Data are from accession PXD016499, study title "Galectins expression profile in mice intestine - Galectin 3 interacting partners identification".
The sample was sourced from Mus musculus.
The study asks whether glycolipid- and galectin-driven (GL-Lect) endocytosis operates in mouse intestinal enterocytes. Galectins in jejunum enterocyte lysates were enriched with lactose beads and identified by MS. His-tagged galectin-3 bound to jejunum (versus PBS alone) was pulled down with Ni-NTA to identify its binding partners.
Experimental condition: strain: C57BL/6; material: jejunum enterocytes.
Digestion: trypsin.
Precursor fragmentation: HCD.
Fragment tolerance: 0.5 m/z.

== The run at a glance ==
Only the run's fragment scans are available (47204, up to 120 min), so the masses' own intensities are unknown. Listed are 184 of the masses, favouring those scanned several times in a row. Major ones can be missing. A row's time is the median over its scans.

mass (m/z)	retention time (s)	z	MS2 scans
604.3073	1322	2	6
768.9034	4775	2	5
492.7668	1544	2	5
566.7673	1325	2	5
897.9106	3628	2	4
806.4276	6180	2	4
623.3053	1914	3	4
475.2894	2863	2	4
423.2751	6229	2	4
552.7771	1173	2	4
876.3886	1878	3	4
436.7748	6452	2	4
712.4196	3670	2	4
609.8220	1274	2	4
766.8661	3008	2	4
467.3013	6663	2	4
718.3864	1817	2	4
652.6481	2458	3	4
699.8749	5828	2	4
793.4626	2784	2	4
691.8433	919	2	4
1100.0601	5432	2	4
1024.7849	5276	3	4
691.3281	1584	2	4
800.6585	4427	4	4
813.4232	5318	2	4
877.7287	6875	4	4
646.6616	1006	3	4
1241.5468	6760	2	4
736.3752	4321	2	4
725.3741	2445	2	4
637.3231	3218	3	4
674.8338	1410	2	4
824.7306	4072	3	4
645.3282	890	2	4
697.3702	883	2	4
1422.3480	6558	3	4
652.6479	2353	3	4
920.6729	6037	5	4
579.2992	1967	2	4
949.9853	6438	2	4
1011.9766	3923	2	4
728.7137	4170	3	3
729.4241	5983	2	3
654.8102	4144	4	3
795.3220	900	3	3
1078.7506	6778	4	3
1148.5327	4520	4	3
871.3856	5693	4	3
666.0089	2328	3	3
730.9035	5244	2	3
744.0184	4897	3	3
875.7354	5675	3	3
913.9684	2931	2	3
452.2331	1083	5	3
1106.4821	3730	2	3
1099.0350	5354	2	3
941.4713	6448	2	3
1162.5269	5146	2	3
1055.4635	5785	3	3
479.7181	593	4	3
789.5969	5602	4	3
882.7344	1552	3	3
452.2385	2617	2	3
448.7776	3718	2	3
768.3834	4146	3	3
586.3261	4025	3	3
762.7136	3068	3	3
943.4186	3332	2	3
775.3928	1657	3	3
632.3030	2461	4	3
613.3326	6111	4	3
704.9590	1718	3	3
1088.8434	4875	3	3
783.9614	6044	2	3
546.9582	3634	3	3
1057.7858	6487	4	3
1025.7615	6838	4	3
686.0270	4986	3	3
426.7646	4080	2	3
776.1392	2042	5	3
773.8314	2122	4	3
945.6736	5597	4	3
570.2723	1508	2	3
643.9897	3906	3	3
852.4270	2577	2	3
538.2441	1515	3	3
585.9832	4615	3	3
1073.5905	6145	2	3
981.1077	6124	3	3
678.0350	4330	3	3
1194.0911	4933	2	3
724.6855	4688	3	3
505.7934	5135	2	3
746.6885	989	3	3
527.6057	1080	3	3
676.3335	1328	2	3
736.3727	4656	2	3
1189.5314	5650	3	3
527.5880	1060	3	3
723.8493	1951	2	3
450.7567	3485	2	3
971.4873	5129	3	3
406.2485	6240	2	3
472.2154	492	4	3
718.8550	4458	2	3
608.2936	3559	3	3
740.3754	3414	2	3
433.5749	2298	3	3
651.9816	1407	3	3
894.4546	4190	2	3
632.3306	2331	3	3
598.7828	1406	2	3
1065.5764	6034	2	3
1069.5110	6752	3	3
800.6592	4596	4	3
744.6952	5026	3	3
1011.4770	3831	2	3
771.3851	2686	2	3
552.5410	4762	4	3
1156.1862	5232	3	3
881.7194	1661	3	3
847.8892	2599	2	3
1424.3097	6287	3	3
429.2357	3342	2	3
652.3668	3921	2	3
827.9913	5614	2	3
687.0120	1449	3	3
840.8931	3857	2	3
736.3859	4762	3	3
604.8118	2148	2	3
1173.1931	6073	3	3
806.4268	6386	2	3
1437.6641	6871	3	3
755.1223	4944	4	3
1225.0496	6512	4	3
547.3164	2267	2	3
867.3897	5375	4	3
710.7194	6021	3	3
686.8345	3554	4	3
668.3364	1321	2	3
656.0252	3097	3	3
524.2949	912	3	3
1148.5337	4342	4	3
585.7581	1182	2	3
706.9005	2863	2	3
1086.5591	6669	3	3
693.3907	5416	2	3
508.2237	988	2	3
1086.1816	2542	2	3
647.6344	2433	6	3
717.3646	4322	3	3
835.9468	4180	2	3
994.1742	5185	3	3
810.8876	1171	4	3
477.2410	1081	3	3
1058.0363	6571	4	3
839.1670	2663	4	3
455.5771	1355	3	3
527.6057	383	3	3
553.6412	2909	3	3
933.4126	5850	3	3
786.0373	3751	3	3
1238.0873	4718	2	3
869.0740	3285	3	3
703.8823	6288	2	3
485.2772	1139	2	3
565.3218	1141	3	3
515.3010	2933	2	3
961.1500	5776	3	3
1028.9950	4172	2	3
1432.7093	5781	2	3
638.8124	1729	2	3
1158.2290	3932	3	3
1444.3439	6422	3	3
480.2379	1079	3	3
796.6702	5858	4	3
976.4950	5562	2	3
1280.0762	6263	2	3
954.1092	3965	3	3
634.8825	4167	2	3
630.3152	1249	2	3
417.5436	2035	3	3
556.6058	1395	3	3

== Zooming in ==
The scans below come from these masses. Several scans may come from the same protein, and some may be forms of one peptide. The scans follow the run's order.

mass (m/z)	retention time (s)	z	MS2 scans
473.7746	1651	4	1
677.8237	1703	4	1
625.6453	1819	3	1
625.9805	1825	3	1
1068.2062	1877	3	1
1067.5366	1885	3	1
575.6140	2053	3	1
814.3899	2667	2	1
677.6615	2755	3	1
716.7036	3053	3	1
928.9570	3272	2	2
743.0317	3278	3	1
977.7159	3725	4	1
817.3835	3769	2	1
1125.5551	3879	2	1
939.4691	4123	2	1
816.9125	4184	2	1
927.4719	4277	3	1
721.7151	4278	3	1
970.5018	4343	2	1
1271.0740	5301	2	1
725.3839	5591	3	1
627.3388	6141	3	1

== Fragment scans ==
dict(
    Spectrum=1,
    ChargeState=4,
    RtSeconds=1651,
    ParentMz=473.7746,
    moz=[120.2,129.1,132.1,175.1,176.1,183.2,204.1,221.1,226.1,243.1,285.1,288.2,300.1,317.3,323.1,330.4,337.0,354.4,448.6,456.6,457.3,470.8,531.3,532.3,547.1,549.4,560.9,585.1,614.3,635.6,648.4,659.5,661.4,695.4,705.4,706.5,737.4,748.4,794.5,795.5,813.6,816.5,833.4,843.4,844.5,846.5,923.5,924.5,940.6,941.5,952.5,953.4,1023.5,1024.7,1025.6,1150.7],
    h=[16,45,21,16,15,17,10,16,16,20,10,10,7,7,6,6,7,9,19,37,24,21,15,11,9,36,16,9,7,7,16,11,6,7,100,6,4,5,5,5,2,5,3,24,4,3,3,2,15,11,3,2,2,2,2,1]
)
What each peak is: 204.1 y2 +GK | 317.3 y3 +I | 531.3 y5 +DV | 659.5 y6 +K | 330.4 y6^2 | 843.4 y8 +AI | 940.6 y9 +P | 470.8 y9^2 | 1150.7 y11 +PI | 285.1 b2 +HF | 614.3 b5 +NSQ | 952.5 b8 +KPI | 560.9 b10^2 +PA | 129.1 y1-18 | 300.1 y3-17 | 923.5 y9-17 | 120.2 imm(F) | 844.5 y8 iso1 | 941.5 y9 iso1 | 953.4 b8 iso1
Ranked matches:
  HFNSQKPIPAIKDVIGK, 0.99
Protein: Dihydropyrimidine dehydrogenase [NADP(+)] (Dpyd, Q8CHR6)

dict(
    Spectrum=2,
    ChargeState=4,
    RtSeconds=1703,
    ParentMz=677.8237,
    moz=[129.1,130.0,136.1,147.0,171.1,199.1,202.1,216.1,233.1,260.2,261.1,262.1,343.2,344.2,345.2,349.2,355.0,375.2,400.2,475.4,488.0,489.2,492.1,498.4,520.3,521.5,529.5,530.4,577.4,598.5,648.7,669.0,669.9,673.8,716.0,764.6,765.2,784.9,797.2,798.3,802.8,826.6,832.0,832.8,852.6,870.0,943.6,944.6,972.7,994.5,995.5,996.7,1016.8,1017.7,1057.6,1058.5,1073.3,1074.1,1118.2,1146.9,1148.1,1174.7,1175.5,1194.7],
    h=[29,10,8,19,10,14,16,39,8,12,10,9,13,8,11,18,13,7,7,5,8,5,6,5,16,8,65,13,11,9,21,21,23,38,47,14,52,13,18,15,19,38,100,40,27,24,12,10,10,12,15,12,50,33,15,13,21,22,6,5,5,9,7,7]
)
What each peak is: 147.0 y1 +K | 260.2 y2 +L | 520.3 y4 +PY | 1057.6 y8 | 529.5 y8^2 | 852.6 y13^2 | 1016.8 y16^2 +AQE | 1073.3 y17^2 +I | 716.0 y17^3 | 1146.9 y18^2 +F | 802.8 y19^3 +N | 832.0 y20^3 +S | 870.0 y21^3 +N | 216.1 b2 +TN | 826.6 b14^2 | 129.1 y1-18 | 943.6 y7-17 | 199.1 b2-17 | 400.2 b4-17 | 136.1 imm(Y)
Ranked matches:
  TNSNFIAQEHKEDHPYNYPYLK, 0.99
Protein: RIKEN cDNA 2010106E10 gene (2010106E10Rik, Q9D3Q9)

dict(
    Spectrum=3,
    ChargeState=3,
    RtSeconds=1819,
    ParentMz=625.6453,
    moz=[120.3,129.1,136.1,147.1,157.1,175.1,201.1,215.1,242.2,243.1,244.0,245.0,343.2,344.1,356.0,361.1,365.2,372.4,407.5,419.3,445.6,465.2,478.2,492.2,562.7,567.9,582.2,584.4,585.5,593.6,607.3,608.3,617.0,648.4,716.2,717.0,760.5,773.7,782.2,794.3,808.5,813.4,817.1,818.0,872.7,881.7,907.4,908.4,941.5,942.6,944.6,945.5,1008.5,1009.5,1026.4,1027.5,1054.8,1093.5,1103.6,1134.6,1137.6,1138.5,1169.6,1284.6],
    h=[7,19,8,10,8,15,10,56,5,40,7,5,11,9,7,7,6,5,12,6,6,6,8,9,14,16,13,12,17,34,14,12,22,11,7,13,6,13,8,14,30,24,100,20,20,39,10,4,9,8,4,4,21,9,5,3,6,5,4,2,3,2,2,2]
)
What each peak is: 175.1 y1 +R | 361.1 y3 +GE | 813.4 y7 | 407.5 y7^2 | 941.5 y8 +K | 1054.8 y9 +I | 1169.6 y10 +D | 585.5 y10^2 | 1284.6 y11 +D | 478.2 y12^3 +F | 773.7 y13^2 +N | 817.1 y14^2 +S | 881.7 y15^2 +E | 243.1 b2 +LE | 567.9 b15^3 | 157.1 y1-18 | 343.2 y3-18 | 215.1 a2 | 120.3 imm(F)
Ranked matches:
  LESNFDDIKHTTLGER, 0.99
Protein: Dihydropyrimidine dehydrogenase [NADP(+)] (Dpyd, Q8CHR6)

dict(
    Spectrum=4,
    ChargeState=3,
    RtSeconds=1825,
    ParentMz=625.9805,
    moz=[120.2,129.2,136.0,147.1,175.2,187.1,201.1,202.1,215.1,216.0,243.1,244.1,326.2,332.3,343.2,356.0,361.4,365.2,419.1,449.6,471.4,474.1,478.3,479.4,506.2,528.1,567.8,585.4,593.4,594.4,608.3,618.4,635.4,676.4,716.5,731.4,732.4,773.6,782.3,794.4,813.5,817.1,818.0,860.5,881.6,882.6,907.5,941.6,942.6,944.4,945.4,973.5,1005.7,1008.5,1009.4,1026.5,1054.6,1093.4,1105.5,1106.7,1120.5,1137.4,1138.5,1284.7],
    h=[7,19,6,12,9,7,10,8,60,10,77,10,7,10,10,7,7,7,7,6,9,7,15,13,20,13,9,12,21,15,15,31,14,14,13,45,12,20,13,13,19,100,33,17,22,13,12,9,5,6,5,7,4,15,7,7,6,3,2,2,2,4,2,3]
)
What each peak is: 175.2 y1 +R | 361.4 y3 +GE | 474.1 y4 +L | 676.4 y6 +TT | 813.5 y7 +H | 941.6 y8 +K | 471.4 y8^2 | 1054.6 y9 +I | 528.1 y9^2 | 585.4 y10^2 +D | 1284.7 y11 +D | 716.5 y12^2 +F | 478.3 y12^3 | 773.6 y13^2 +N | 817.1 y14^2 +S | 881.6 y15^2 +E | 243.1 b2 +LE | 567.8 b15^3 | 343.2 y3-18 | 215.1 a2 | 120.2 imm(F) | 942.6 y8 iso1
Ranked matches:
  LESNFDDIKHTTLGER isolated at M+1, 0.99
Protein: Dihydropyrimidine dehydrogenase [NADP(+)] (Dpyd, Q8CHR6)

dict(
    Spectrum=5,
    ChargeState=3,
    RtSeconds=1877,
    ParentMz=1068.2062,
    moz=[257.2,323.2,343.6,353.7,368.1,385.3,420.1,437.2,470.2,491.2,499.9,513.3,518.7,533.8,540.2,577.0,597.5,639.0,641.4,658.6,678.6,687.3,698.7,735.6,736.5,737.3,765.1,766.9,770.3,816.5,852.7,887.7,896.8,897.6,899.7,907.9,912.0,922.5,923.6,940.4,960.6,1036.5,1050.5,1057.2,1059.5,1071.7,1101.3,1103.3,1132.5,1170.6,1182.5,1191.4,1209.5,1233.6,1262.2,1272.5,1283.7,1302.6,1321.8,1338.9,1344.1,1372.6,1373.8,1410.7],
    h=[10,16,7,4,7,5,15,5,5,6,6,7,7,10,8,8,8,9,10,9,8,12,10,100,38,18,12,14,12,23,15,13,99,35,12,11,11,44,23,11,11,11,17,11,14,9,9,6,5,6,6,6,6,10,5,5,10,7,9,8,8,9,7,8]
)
What each peak is: 1050.5 y10 | 1372.6 y13 +PPQ | 735.6 y14^2 +P | 896.8 y17^2 +PPQ | 960.6 y18^2 +Q | 887.7 y17-18^2 | 368.1 b3-17 | 641.4 y6 or b5
Ranked matches:
  QQQQQQQQQQQPPQPPPQPSQPQPGALR isolated at M+2, 0.75
Protein: Homeobox protein CDX-2 (Cdx2, P43241), if the peptide is right

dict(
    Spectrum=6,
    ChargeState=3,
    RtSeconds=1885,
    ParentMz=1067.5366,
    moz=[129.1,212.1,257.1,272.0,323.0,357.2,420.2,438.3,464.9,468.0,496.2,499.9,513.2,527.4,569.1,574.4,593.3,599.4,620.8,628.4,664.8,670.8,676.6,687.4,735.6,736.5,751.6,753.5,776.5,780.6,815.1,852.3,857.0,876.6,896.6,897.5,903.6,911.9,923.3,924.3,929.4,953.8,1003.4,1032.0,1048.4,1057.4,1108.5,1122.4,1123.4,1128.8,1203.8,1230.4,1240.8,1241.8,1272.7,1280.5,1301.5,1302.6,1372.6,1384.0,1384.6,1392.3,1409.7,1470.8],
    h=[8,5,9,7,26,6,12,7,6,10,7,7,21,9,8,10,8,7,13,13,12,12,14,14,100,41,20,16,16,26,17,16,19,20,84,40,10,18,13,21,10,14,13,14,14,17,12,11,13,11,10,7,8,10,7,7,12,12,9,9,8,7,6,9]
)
What each peak is: 1372.6 y13 | 735.6 y14^2 +P | 896.6 y17^2 +PPQ | 257.1 b2 +QQ | 1409.7 b11 | 357.2 a3 | 513.2 b4 or y5
Ranked matches:
  QQQQQQQQQQQPPQPPPQPSQPQPGALR, 0.90
Protein: Homeobox protein CDX-2 (Cdx2, P43241)

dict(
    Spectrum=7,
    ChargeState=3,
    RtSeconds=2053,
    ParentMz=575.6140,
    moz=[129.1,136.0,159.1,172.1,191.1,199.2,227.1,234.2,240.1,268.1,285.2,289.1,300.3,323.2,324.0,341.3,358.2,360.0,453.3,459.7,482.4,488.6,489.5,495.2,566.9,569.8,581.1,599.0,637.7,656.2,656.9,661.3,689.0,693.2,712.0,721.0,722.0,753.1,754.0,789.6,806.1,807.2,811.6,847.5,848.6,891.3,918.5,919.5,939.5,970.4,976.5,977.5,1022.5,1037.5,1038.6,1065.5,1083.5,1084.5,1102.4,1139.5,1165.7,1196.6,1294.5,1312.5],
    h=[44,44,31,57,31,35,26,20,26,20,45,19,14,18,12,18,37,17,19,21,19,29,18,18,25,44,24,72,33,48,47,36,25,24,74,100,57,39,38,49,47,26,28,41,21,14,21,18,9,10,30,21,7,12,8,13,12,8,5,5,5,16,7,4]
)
What each peak is: 358.2 y3 +PNK | 976.5 y8 | 488.6 y8^2 | 1139.5 y9 +Y | 1196.6 y10 +G | 599.0 y10^2 | 656.2 y11^2 +D | 721.0 y12^2 +E | 806.1 y14^2 +GL | 172.1 b2 +NG | 285.2 b3 +L | 129.1 y1-18 | 453.3 y4-18 | 1294.5 y11-17 | 268.1 b3-17 | 569.8 prec-18^3 | 136.0 imm(Y) | 977.5 y8 iso1
Ranked matches:
  NGLEDGYGEYRIPNK, 0.99
Protein: Alsin (Als2, Q920R0)

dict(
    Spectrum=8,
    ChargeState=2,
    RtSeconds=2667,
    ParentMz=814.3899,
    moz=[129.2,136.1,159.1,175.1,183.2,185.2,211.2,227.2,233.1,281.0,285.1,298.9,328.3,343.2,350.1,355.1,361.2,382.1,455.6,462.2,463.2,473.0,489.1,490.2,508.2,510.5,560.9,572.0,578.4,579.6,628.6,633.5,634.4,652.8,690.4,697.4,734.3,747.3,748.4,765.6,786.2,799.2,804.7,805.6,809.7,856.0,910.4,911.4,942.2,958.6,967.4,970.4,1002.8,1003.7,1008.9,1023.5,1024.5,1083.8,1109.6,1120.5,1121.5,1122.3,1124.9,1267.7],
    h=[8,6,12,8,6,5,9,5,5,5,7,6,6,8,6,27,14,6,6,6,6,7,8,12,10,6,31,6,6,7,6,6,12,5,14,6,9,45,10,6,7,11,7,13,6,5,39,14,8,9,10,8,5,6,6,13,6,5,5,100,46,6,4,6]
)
What each peak is: 175.1 y1 +R | 633.5 y6 | 690.4 y7 +G | 747.3 y8 +G | 910.4 y9 +Y | 1023.5 y10 +L | 1120.5 y11 +P | 560.9 y11^2 | 1267.7 y12 +F | 634.4 y12^2 | 159.1 b2 +GT | 361.2 b4 +SD | 508.2 b5 +F | 285.1 y2-18 | 343.2 b4-18 | 490.2 b5-18 | 967.4 a10 | 805.6 prec-18^2 | 136.1 imm(Y) | 748.4 y8 iso1 | 911.4 y9 iso1 | 1121.5 y11 iso1
Ranked matches:
  GTSDFPLYGGGSSVQR, 0.99
Protein: Alsin (Als2, Q920R0)

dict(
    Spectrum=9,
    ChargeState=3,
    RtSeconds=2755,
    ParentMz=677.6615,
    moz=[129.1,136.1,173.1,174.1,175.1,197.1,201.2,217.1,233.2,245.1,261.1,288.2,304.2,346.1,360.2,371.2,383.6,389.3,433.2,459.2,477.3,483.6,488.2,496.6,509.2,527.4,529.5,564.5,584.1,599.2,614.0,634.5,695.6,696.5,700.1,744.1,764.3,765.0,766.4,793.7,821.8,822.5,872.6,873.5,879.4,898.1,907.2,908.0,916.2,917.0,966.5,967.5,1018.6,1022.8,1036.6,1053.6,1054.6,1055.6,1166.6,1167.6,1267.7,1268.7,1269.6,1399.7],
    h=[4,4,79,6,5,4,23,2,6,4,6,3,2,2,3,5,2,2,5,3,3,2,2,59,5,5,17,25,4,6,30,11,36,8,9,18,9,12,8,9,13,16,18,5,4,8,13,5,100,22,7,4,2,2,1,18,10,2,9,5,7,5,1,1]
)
What each peak is: 509.2 y4 | 766.4 y6 +KE | 879.4 y7 +L | 966.5 y8 +S | 1053.6 y9 +S | 527.4 y9^2 | 1166.6 y10 +L | 584.1 y10^2 | 1267.7 y11 +T | 634.5 y11^2 | 700.1 y12^2 +M | 821.8 y14^2 +DE | 872.6 y15^2 +T | 916.2 y16^2 +S | 201.2 b2 +SL | 288.2 b3 +S | 389.3 b4 +T | 764.3 b7 +DEM | 907.2 y16-18^2 | 371.2 b4-18 | 173.1 a2 | 136.1 imm(Y) | 967.5 y8 iso1 | 1054.6 y9 iso1 | 1167.6 y10 iso1 | 1268.7 y11 iso1
Ranked matches:
  SLSTDEMTLSSLKENGYR, 0.99
Protein: Dihydropyrimidine dehydrogenase [NADP(+)] (Dpyd, Q8CHR6)

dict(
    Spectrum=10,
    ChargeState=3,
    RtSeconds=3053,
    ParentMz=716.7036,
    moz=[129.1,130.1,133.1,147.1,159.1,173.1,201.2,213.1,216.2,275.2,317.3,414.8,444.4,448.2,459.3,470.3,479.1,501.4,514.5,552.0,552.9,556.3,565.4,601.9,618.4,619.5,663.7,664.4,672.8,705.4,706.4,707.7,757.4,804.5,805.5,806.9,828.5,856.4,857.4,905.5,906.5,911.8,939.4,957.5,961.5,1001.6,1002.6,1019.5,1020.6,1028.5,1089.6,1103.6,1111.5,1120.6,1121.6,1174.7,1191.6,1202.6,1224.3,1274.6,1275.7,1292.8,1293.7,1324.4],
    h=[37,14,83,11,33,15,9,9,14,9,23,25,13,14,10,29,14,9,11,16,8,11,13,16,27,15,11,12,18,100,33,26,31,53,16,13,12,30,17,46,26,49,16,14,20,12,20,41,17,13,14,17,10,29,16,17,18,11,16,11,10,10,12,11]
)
What each peak is: 147.1 y1 +K | 317.3 y3 +GL | 159.1 y3^2 | 448.2 y4 +M | 618.4 y6 +GL | 705.4 y7 +S | 804.5 y8 +V | 905.5 y9 +T | 1019.5 y10 +N | 1120.6 y11 +T | 1191.6 y12 +A | 1292.8 y13 +T | 757.4 b9 | 856.4 b10 +V | 957.5 b11 +T | 479.1 b11^2 | 1028.5 b12 +A | 565.4 b13^2 +T | 672.8 b15^2 +NT | 129.1 y1-18 | 1002.6 y10-17 | 470.3 b11-18^2 | 556.3 b13-18^2 | 828.5 a10 | 939.4 y20^2 or b11-18 | 1001.6 b22^2 or y10-18 | 706.4 y7 iso1 | 805.5 y8 iso1 | 857.4 b10 iso1 | 906.5 y9 iso1 | 1020.6 y10 iso1 | 1121.6 y11 iso1
Ranked matches:
  AAKEGGADGVTATNTVSGLMGLK, 0.99
Protein: Dihydropyrimidine dehydrogenase [NADP(+)] (Dpyd, Q8CHR6)

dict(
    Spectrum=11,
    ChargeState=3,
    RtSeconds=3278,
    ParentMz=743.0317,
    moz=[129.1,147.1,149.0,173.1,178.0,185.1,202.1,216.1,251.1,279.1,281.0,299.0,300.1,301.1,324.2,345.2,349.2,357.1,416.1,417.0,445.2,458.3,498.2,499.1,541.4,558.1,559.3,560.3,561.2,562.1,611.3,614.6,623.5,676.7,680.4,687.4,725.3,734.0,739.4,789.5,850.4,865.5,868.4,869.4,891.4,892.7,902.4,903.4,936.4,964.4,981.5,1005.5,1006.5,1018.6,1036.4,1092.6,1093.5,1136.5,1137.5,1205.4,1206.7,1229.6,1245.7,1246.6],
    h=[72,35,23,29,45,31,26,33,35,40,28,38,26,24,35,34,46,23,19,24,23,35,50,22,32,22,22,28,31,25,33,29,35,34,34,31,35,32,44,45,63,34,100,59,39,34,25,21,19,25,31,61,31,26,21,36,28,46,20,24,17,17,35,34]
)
What each peak is: 147.1 y1 +K | 445.2 y4 +GKL | 680.4 y12^2 | 865.5 y16^2 | 498.2 b5 | 868.4 b9 | 129.1 y1-18 | 850.4 b9-18 | 499.1 b5 iso1 | 869.4 b9 iso1
Ranked matches:
  GPEVDVDVGDIDIECPEGKLK, 0.90
Protein: AHNAK nucleoprotein (Ahnak, E9Q616)

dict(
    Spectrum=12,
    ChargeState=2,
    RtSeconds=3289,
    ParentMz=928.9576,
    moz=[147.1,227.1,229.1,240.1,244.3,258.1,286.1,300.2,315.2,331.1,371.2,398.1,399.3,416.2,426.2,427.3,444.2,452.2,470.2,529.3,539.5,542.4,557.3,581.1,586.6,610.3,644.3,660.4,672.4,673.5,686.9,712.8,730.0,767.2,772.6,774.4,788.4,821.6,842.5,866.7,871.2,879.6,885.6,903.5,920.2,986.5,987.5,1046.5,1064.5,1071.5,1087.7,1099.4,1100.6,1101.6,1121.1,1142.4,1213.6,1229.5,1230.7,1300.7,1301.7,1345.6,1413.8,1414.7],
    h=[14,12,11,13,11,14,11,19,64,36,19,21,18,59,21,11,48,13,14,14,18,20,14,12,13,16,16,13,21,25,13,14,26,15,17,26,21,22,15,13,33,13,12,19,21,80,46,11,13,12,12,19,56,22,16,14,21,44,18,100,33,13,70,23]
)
What each peak is: 147.1 y1 +K | 315.2 y3 +PA | 542.4 y6 +GGI | 673.5 y7 +M | 774.4 y8 +T | 986.5 y10 +PD | 1100.6 y11 +N | 1229.5 y12 +E | 1300.7 y13 +A | 1413.8 y14 +I | 885.6 y18^2 | 331.1 b4 | 444.2 b5 +I | 557.3 b6 +I | 426.2 b5-18 | 610.3 b7-18 | 416.2 a5 | 529.3 a6 | 920.2 prec-18^2 | 987.5 y10 iso1 | 1101.6 y11 iso1 | 1230.7 y12 iso1 | 1301.7 y13 iso1 | 1414.7 y14 iso1
Ranked matches:
  SADGIIAENPDTMGGIPAK, 0.99
Protein: Phosphatidylinositol 4-phosphate 5-kinase type-1 beta (Pip5k1b, P70181)

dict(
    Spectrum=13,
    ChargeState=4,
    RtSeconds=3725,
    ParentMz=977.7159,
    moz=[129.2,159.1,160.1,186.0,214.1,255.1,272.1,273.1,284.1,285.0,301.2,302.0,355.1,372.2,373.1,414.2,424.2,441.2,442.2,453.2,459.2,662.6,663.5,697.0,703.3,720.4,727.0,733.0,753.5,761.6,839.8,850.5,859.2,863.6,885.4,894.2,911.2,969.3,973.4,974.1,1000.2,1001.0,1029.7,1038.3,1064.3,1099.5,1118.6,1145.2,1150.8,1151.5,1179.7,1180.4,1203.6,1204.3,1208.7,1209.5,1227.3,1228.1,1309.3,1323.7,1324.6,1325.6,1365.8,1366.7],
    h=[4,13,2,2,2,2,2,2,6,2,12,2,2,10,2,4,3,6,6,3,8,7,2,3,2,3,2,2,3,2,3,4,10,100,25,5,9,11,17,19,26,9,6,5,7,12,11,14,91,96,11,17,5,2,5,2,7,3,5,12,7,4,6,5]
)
What each peak is: 272.1 y2 +PR | 703.3 y7 | 850.5 y8 +F | 1323.7 y12 | 1029.7 y19^2 | 1227.3 y23^2 | 1365.8 y25^2 +NY | 1000.2 y28^3 +PAV | 1099.5 y31^3 +PSN | 1118.6 y32^3 +G | 1150.8 y33^3 +P | 1179.7 y34^3 +S | 301.2 b2 +WN | 372.2 b3 +A | 459.2 b4 +S | 284.1 b2-17 | 441.2 b4-18 | 442.2 b4-17 | 273.1 a2 | 911.2 b9 or y25^3 | 159.1 imm(W) | 373.1 b3 iso1 | 1324.6 y12 iso1
Ranked matches:
  WNASPGPSNPAVNYGNSHLSATYAKPNFDFSTSGVPR, 0.99
Protein: RIKEN cDNA 2010106E10 gene (2010106E10Rik, Q9D3Q9)

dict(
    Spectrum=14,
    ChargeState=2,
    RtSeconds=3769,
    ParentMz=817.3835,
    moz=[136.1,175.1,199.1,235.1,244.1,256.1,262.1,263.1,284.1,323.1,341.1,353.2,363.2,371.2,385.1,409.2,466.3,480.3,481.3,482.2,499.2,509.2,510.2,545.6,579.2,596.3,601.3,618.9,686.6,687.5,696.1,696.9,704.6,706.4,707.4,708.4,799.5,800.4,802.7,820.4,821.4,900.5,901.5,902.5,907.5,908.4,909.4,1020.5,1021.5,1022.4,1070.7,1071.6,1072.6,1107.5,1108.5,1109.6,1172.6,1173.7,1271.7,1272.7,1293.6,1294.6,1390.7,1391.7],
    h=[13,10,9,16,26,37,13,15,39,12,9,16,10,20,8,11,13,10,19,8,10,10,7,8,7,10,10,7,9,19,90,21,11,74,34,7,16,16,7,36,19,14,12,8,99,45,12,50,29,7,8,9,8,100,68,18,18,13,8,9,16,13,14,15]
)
What each peak is: 175.1 y1 +R | 262.1 y2 +S | 409.2 y3 +F | 480.3 y4 +A | 706.4 y6 +PE | 820.4 y7 +N | 907.5 y8 +S | 1020.5 y9 +L | 1107.5 y10 +S | 1293.6 y11 +W | 1390.7 y12 +P | 696.1 y12^2 | 244.1 b2 +EN | 341.1 b3 +P | 323.1 b3-18 | 509.2 b4-18 | 596.3 b5-18 | 499.2 a4 | 707.4 y6 iso1 | 821.4 y7 iso1 | 908.4 y8 iso1 | 1021.5 y9 iso1 | 1108.5 y10 iso1 | 1294.6 y11 iso1 | 1391.7 y12 iso1
Ranked matches:
  ENPWSLSNPEAFSR, 0.99
Protein: RIKEN cDNA 2010106E10 gene (2010106E10Rik, Q9D3Q9)

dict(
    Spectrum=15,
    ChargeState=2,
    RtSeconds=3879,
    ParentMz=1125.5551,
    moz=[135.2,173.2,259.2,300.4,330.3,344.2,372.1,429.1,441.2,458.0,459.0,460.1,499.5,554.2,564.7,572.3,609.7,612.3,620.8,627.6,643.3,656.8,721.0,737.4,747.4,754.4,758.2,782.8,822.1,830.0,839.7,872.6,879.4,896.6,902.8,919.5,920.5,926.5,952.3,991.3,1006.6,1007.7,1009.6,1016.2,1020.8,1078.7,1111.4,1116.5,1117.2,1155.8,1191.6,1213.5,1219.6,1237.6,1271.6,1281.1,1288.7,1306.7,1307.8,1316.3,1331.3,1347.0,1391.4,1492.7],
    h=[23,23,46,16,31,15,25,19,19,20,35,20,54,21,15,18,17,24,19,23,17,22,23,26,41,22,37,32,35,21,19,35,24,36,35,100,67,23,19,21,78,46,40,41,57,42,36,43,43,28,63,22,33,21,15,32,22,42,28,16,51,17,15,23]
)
What each peak is: 499.5 y4 | 612.3 y5 +I | 919.5 y8 +PPI | 1006.6 y9 +S | 1191.6 y11 +GQ | 1306.7 y12 +D | 1492.7 y13 +W | 839.7 y15^2 +AD | 896.6 y16^2 +L | 330.3 b3 +SIE | 459.0 b4 +E | 572.3 b5 +L | 643.3 b6 +A | 758.2 b7 +D | 1288.7 y12-18 | 441.2 b4-18 | 554.2 b5-18 | 926.5 b8-18 | 173.2 a2 | 920.5 y8 iso1 | 1007.7 y9 iso1 | 1307.8 y12 iso1
Ranked matches:
  SIEELADWDGQSPPIISHQK, 0.99
Protein: Dihydropyrimidine dehydrogenase [NADP(+)] (Dpyd, Q8CHR6)

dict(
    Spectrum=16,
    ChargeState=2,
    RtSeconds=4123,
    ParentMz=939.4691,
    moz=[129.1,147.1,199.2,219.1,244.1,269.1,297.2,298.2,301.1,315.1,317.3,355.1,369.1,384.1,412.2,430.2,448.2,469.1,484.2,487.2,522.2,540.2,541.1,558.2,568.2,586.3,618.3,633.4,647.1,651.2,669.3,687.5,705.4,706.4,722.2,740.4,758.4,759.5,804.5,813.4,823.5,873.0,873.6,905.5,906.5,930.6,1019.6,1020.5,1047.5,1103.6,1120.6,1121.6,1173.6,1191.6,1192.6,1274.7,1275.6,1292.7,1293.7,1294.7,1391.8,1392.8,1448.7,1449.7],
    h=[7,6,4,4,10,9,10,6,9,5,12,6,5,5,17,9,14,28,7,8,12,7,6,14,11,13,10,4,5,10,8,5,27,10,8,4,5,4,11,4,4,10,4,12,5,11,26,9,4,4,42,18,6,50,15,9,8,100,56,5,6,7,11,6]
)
Compared with scan 10, this peptide measures about 270.17 Da lighter. Shared peaks include scan 10's y6, y7, y8, y9, y10, y11, y12 and y13. Moved by the same mass: scan 10's b9 to 487.2 (b6 here), b10 to 586.3 (b7 here), b12 to 758.4 (b9 here).
What each peak is: 147.1 y1 +K | 317.3 y3 +GL | 448.2 y4 +M | 618.3 y6 +GL | 705.4 y7 +S | 804.5 y8 +V | 905.5 y9 +T | 1019.6 y10 +N | 1120.6 y11 +T | 1191.6 y12 +A | 1292.7 y13 +T | 647.1 y13^2 | 1391.8 y14 +V | 1448.7 y15 +G | 244.1 b3 +EGG | 315.1 b4 +A | 430.2 b5 +D | 487.2 b6 +G | 586.3 b7 +V | 758.4 b9 +TA | 129.1 y1-18 | 1103.6 y11-17 | 1274.7 y13-18 | 297.2 b4-18 | 412.2 b5-18 | 469.1 b6-18 | 568.2 b7-18 | 669.3 b8-18 | 740.4 b9-18 | 558.2 a7 | 930.6 prec-18^2 | 706.4 y7 iso1 | 906.5 y9 iso1 | 1020.5 y10 iso1 | 1121.6 y11 iso1 | 1192.6 y12 iso1 | 1293.7 y13 iso1 | 1449.7 y15 iso1
Ranked matches:
  EGGADGVTATNTVSGLMGLK, 0.99
Protein: Dihydropyrimidine dehydrogenase [NADP(+)] (Dpyd, Q8CHR6)

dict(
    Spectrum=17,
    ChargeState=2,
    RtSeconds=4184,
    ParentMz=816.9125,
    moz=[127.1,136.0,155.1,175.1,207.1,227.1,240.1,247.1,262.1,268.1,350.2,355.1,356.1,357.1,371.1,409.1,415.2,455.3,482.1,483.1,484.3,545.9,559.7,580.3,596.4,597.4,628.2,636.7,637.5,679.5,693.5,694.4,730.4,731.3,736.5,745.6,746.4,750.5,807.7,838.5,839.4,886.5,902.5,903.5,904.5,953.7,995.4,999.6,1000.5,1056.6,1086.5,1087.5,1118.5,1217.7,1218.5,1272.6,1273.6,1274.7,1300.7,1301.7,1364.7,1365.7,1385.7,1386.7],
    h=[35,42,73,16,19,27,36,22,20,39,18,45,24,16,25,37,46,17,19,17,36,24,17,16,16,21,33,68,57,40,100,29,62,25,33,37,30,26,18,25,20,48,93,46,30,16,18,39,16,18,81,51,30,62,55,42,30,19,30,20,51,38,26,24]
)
What each peak is: 175.1 y1 +R | 693.5 y6 | 750.5 y7 +G | 995.4 y10 +STG | 155.1 b2 +GP | 637.5 b7 | 1086.5 b12 | 127.1 a2 | 807.7 prec-18^2 | 694.4 y6 iso1 | 1087.5 b12 iso1
Ranked matches:
  GPALAINSTGGFDGQAR isolated at M+1, 0.95
Protein: a variant or close relative of RNA-binding protein 14 (Rbm14, Q8C2Q3)

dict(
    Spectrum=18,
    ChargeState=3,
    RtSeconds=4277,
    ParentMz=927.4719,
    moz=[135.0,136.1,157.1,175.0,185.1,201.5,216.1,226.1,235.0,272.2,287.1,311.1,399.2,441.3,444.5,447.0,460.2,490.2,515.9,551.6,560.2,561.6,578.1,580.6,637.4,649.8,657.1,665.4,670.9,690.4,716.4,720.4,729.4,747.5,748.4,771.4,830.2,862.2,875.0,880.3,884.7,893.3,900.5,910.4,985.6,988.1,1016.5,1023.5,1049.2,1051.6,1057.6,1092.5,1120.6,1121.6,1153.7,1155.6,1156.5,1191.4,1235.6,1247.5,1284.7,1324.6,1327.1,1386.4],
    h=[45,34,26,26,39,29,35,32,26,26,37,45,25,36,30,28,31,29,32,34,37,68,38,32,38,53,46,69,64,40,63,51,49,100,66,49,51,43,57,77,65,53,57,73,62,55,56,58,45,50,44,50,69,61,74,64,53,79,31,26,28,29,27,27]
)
Relative to scan 8, the neutral mass is about 1152.63 Da heavier. Shared peaks include that scan's y1, y7, y8, y9, y10 and y11.
What each peak is: 175.0 y1 +R | 201.5 y3^2 +VQ | 690.4 y7 | 747.5 y8 +G | 910.4 y9 +Y | 1023.5 y10 +L | 1120.6 y11 +P | 1155.6 y22^2 | 1191.4 y23^2 +A | 185.1 b2 +AI | 272.2 b3 +S | 1153.7 b11 | 157.1 y1-18 or a2 | 1121.6 y11 iso1
Ranked matches:
  AISQAVDQALRGTSDFPLYGGGSSVQR, 0.99
Protein: Alsin (Als2, Q920R0)

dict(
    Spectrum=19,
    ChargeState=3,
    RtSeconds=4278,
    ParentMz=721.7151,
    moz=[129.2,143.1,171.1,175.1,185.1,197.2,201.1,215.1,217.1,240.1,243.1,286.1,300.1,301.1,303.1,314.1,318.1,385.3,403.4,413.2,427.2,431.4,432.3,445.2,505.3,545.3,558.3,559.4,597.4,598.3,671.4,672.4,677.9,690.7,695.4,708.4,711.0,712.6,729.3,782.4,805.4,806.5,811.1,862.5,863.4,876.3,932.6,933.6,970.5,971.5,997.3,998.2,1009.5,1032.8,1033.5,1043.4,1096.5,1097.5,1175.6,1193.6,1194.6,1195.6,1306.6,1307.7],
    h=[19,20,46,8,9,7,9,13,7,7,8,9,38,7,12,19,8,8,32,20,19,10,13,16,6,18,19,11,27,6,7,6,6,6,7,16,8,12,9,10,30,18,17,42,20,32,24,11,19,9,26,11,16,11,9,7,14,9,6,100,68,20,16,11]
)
What each peak is: 175.1 y1 +R | 303.1 y2 +Q | 432.3 y3 +E | 545.3 y4 +L | 708.4 y5 +Y | 805.4 y6 +P | 403.4 y6^2 | 862.5 y7 +G | 1009.5 y8 +F | 505.3 y8^2 | 1096.5 y9 +S | 1193.6 y10 +P | 597.4 y10^2 | 1306.6 y11 +L | 782.4 y13^2 +QK | 876.3 y15^2 +MG | 932.6 y16^2 +L | 997.3 y17^2 +E | 1032.8 y18^2 +A | 171.1 b2 +VA | 300.1 b3 +E | 413.2 b4 +L | 729.3 b7 +MGQ | 970.5 b9 +KL | 286.1 y2-17 | 1175.6 y10-18 | 143.1 a2 | 385.3 a4 | 806.5 y6 iso1 | 863.4 y7 iso1 | 971.5 b9 iso1 | 1097.5 y9 iso1 | 1194.6 y10 iso1 | 1307.7 y11 iso1
Ranked matches:
  VAELMGQKLPSFGPYLEQR, 0.99
Protein: Dihydropyrimidine dehydrogenase [NADP(+)] (Dpyd, Q8CHR6)

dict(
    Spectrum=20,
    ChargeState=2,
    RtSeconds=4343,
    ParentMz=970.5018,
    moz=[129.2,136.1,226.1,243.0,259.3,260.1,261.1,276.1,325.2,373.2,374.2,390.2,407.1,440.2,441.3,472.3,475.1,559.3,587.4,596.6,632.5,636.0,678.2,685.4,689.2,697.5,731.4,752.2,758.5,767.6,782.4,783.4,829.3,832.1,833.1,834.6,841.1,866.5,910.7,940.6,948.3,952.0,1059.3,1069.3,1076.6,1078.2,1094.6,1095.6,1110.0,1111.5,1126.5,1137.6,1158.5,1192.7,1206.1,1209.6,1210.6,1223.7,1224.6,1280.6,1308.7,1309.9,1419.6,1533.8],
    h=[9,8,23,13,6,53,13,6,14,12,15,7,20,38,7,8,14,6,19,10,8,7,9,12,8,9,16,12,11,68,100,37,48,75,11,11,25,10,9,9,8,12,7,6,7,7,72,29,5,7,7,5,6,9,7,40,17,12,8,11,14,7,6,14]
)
What each peak is: 261.1 y2 +NK | 374.2 y3 +I | 685.4 y6 +PLT | 782.4 y7 +P | 1094.6 y10 +PSQ | 1209.6 y11 +D | 1308.7 y12 +V | 1533.8 y14 +PQ | 767.6 y14^2 | 841.1 y15^2 +F | 260.1 b2 +MQ | 407.1 b3 +F | 731.4 b6 +PQV | 1158.5 b10 | 129.2 y1-18 | 1076.6 y10-18 | 1192.7 y11-17 | 1419.6 y13-17 | 758.5 y14-18^2 | 832.1 y15-18^2 | 243.0 b2-17 | 390.2 b3-17 | 829.3 b7-17 | 783.4 y7 iso1 | 1095.6 y10 iso1 | 1210.6 y11 iso1 | 1309.9 y12 iso1
Ranked matches:
  MQFPQVDPSQPPLTINK, 0.99
Protein: Type II inositol 1,4,5-trisphosphate 5-phosphatase (Inpp5b, Q8K337)

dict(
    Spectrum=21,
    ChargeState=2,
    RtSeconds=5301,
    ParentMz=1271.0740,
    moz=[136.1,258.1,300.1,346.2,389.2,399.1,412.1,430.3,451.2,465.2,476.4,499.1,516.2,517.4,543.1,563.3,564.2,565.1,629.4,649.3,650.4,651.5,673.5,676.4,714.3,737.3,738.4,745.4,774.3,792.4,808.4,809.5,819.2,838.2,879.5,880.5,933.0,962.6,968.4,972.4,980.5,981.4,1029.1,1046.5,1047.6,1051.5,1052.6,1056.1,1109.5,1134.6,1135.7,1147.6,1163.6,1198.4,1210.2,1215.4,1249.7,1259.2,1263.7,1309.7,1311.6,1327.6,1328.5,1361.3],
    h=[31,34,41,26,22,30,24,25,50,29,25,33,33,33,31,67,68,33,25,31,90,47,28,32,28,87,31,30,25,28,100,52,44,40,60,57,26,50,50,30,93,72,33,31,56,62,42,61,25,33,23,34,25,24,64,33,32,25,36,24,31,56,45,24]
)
What each peak is: nothing assigned
Ranked matches: no peptide assigned

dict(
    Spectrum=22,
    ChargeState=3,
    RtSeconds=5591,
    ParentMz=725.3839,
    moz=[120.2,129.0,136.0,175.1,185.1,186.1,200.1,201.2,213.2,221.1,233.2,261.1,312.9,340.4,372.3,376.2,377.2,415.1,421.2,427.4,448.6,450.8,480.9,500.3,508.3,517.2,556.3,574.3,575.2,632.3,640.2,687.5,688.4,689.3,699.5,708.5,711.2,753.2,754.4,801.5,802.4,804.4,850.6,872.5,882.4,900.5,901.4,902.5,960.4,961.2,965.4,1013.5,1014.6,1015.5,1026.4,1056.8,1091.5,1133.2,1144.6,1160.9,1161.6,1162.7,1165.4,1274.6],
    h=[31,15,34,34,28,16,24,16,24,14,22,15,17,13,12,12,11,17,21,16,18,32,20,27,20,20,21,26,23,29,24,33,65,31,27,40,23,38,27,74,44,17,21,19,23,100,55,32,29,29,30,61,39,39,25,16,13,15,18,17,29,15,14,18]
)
What each peak is: 175.1 y1 +R | 517.2 y5 | 574.3 y6 +G | 688.4 y7 +N | 801.5 y8 +L | 1161.6 y11 +FNV | 960.4 y18^2 | 500.3 b4 | 1013.5 b9 | 687.5 b12^2 +FNV | 556.3 y6-18 | 1144.6 y11-17 | 129.0 a1 or b2^2 | 450.8 b8^2 or y9^2 | 900.5 y9 or b8 | 1274.6 b11 or y12 | 120.2 imm(F) | 689.3 y7 iso1 | 802.4 y8 iso1 | 1162.7 y11 iso1
Ranked matches:
  RVDEPGVFIFNVLNGGVADR, 0.99
Protein: E3 ubiquitin-protein ligase LNX (Lnx1, O70263)

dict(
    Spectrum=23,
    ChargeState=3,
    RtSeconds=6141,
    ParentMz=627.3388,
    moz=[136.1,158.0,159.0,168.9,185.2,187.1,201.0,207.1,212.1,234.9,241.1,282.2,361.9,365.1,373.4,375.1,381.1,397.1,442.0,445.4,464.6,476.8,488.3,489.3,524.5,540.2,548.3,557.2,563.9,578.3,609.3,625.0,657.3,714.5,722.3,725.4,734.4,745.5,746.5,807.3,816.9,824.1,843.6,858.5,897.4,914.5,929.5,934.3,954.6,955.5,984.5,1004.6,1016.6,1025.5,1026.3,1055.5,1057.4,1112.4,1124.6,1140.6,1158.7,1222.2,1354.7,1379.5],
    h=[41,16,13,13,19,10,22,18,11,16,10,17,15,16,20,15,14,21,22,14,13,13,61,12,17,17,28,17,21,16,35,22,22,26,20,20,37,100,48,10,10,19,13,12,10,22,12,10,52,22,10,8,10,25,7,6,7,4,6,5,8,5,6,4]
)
What each peak is: 365.1 y3 +MSK | 745.5 y7 | 373.4 y7^2 | 858.5 y8 +L | 929.5 y9 +A | 1016.6 y10 +S | 1158.7 y12 +AA | 609.3 b6 | 722.3 b7 +L | 361.9 b7^2 | 1140.6 y12-18 | 1004.6 b11-18 | 207.1 a2 | 136.1 imm(Y) | 746.5 y7 iso1
Ranked matches:
  YAICSALAASALPALVMSK, 0.90
Protein: Large ribosomal subunit protein uL4 (Rpl4, Q9D8E6)

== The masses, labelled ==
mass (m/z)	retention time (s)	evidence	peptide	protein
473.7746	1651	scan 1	HFNSQKPIPAIKDVIGK	Dpyd
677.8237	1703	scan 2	TNSNFIAQEHKEDHPYNYPYLK	RIKEN cDNA 2010106E10 gene (Q9D3Q9)
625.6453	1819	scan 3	LESNFDDIKHTTLGER	Dpyd
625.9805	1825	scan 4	LESNFDDIKHTTLGER isolated at M+1	Dpyd
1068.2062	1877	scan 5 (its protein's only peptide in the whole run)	QQQQQQQQQQQPPQPPPQPSQPQPGALR isolated at M+2 (uncertain)	Cdx2, if the peptide is right (rests on one peptide)
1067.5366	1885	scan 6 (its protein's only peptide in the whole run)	QQQQQQQQQQQPPQPPPQPSQPQPGALR	Cdx2 (rests on one peptide)
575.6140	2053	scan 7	NGLEDGYGEYRIPNK	Als2
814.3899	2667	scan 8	GTSDFPLYGGGSSVQR	Als2
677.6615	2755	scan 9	SLSTDEMTLSSLKENGYR	Dpyd
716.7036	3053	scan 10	AAKEGGADGVTATNTVSGLMGLK	Dpyd
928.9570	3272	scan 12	SADGIIAENPDTMGGIPAK	Pip5k1b
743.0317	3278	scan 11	GPEVDVDVGDIDIECPEGKLK	Ahnak
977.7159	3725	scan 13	WNASPGPSNPAVNYGNSHLSATYAKPNFDFSTSGVPR	RIKEN cDNA 2010106E10 gene (Q9D3Q9)
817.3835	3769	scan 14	ENPWSLSNPEAFSR	RIKEN cDNA 2010106E10 gene (Q9D3Q9)
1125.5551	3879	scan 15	SIEELADWDGQSPPIISHQK	Dpyd
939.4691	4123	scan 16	EGGADGVTATNTVSGLMGLK	Dpyd
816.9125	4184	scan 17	GPALAINSTGGFDGQAR isolated at M+1	a variant or close relative of Rbm14
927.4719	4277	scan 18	AISQAVDQALRGTSDFPLYGGGSSVQR	Als2
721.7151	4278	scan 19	VAELMGQKLPSFGPYLEQR	Dpyd
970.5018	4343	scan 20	MQFPQVDPSQPPLTINK	Inpp5b
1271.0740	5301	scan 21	no label	-
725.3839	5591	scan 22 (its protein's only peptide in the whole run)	RVDEPGVFIFNVLNGGVADR	Lnx1 (rests on one peptide)
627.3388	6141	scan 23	YAICSALAASALPALVMSK	Rpl4

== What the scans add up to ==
- Scans 1, 3, 4, 9, 10, 15, 16 and 19: 7 peptides of Dihydropyrimidine dehydrogenase [NADP(+)] (Dpyd, Q8CHR6). These scans cover residues 55-70, 260-277, 723-745, 842-861, 868-886 and 911-927 of its 1025 residues.
- Scans 2, 13 and 14: 3 peptides of RIKEN cDNA 2010106E10 gene (2010106E10Rik, Q9D3Q9). These scans cover residues 155-168 and 180-238 of its 269 residues.
- Scans 7, 8 and 18: 3 peptides of Alsin (Als2, Q920R0). These scans cover residues 993-1019 and 1072-1086 of its 1651 residues.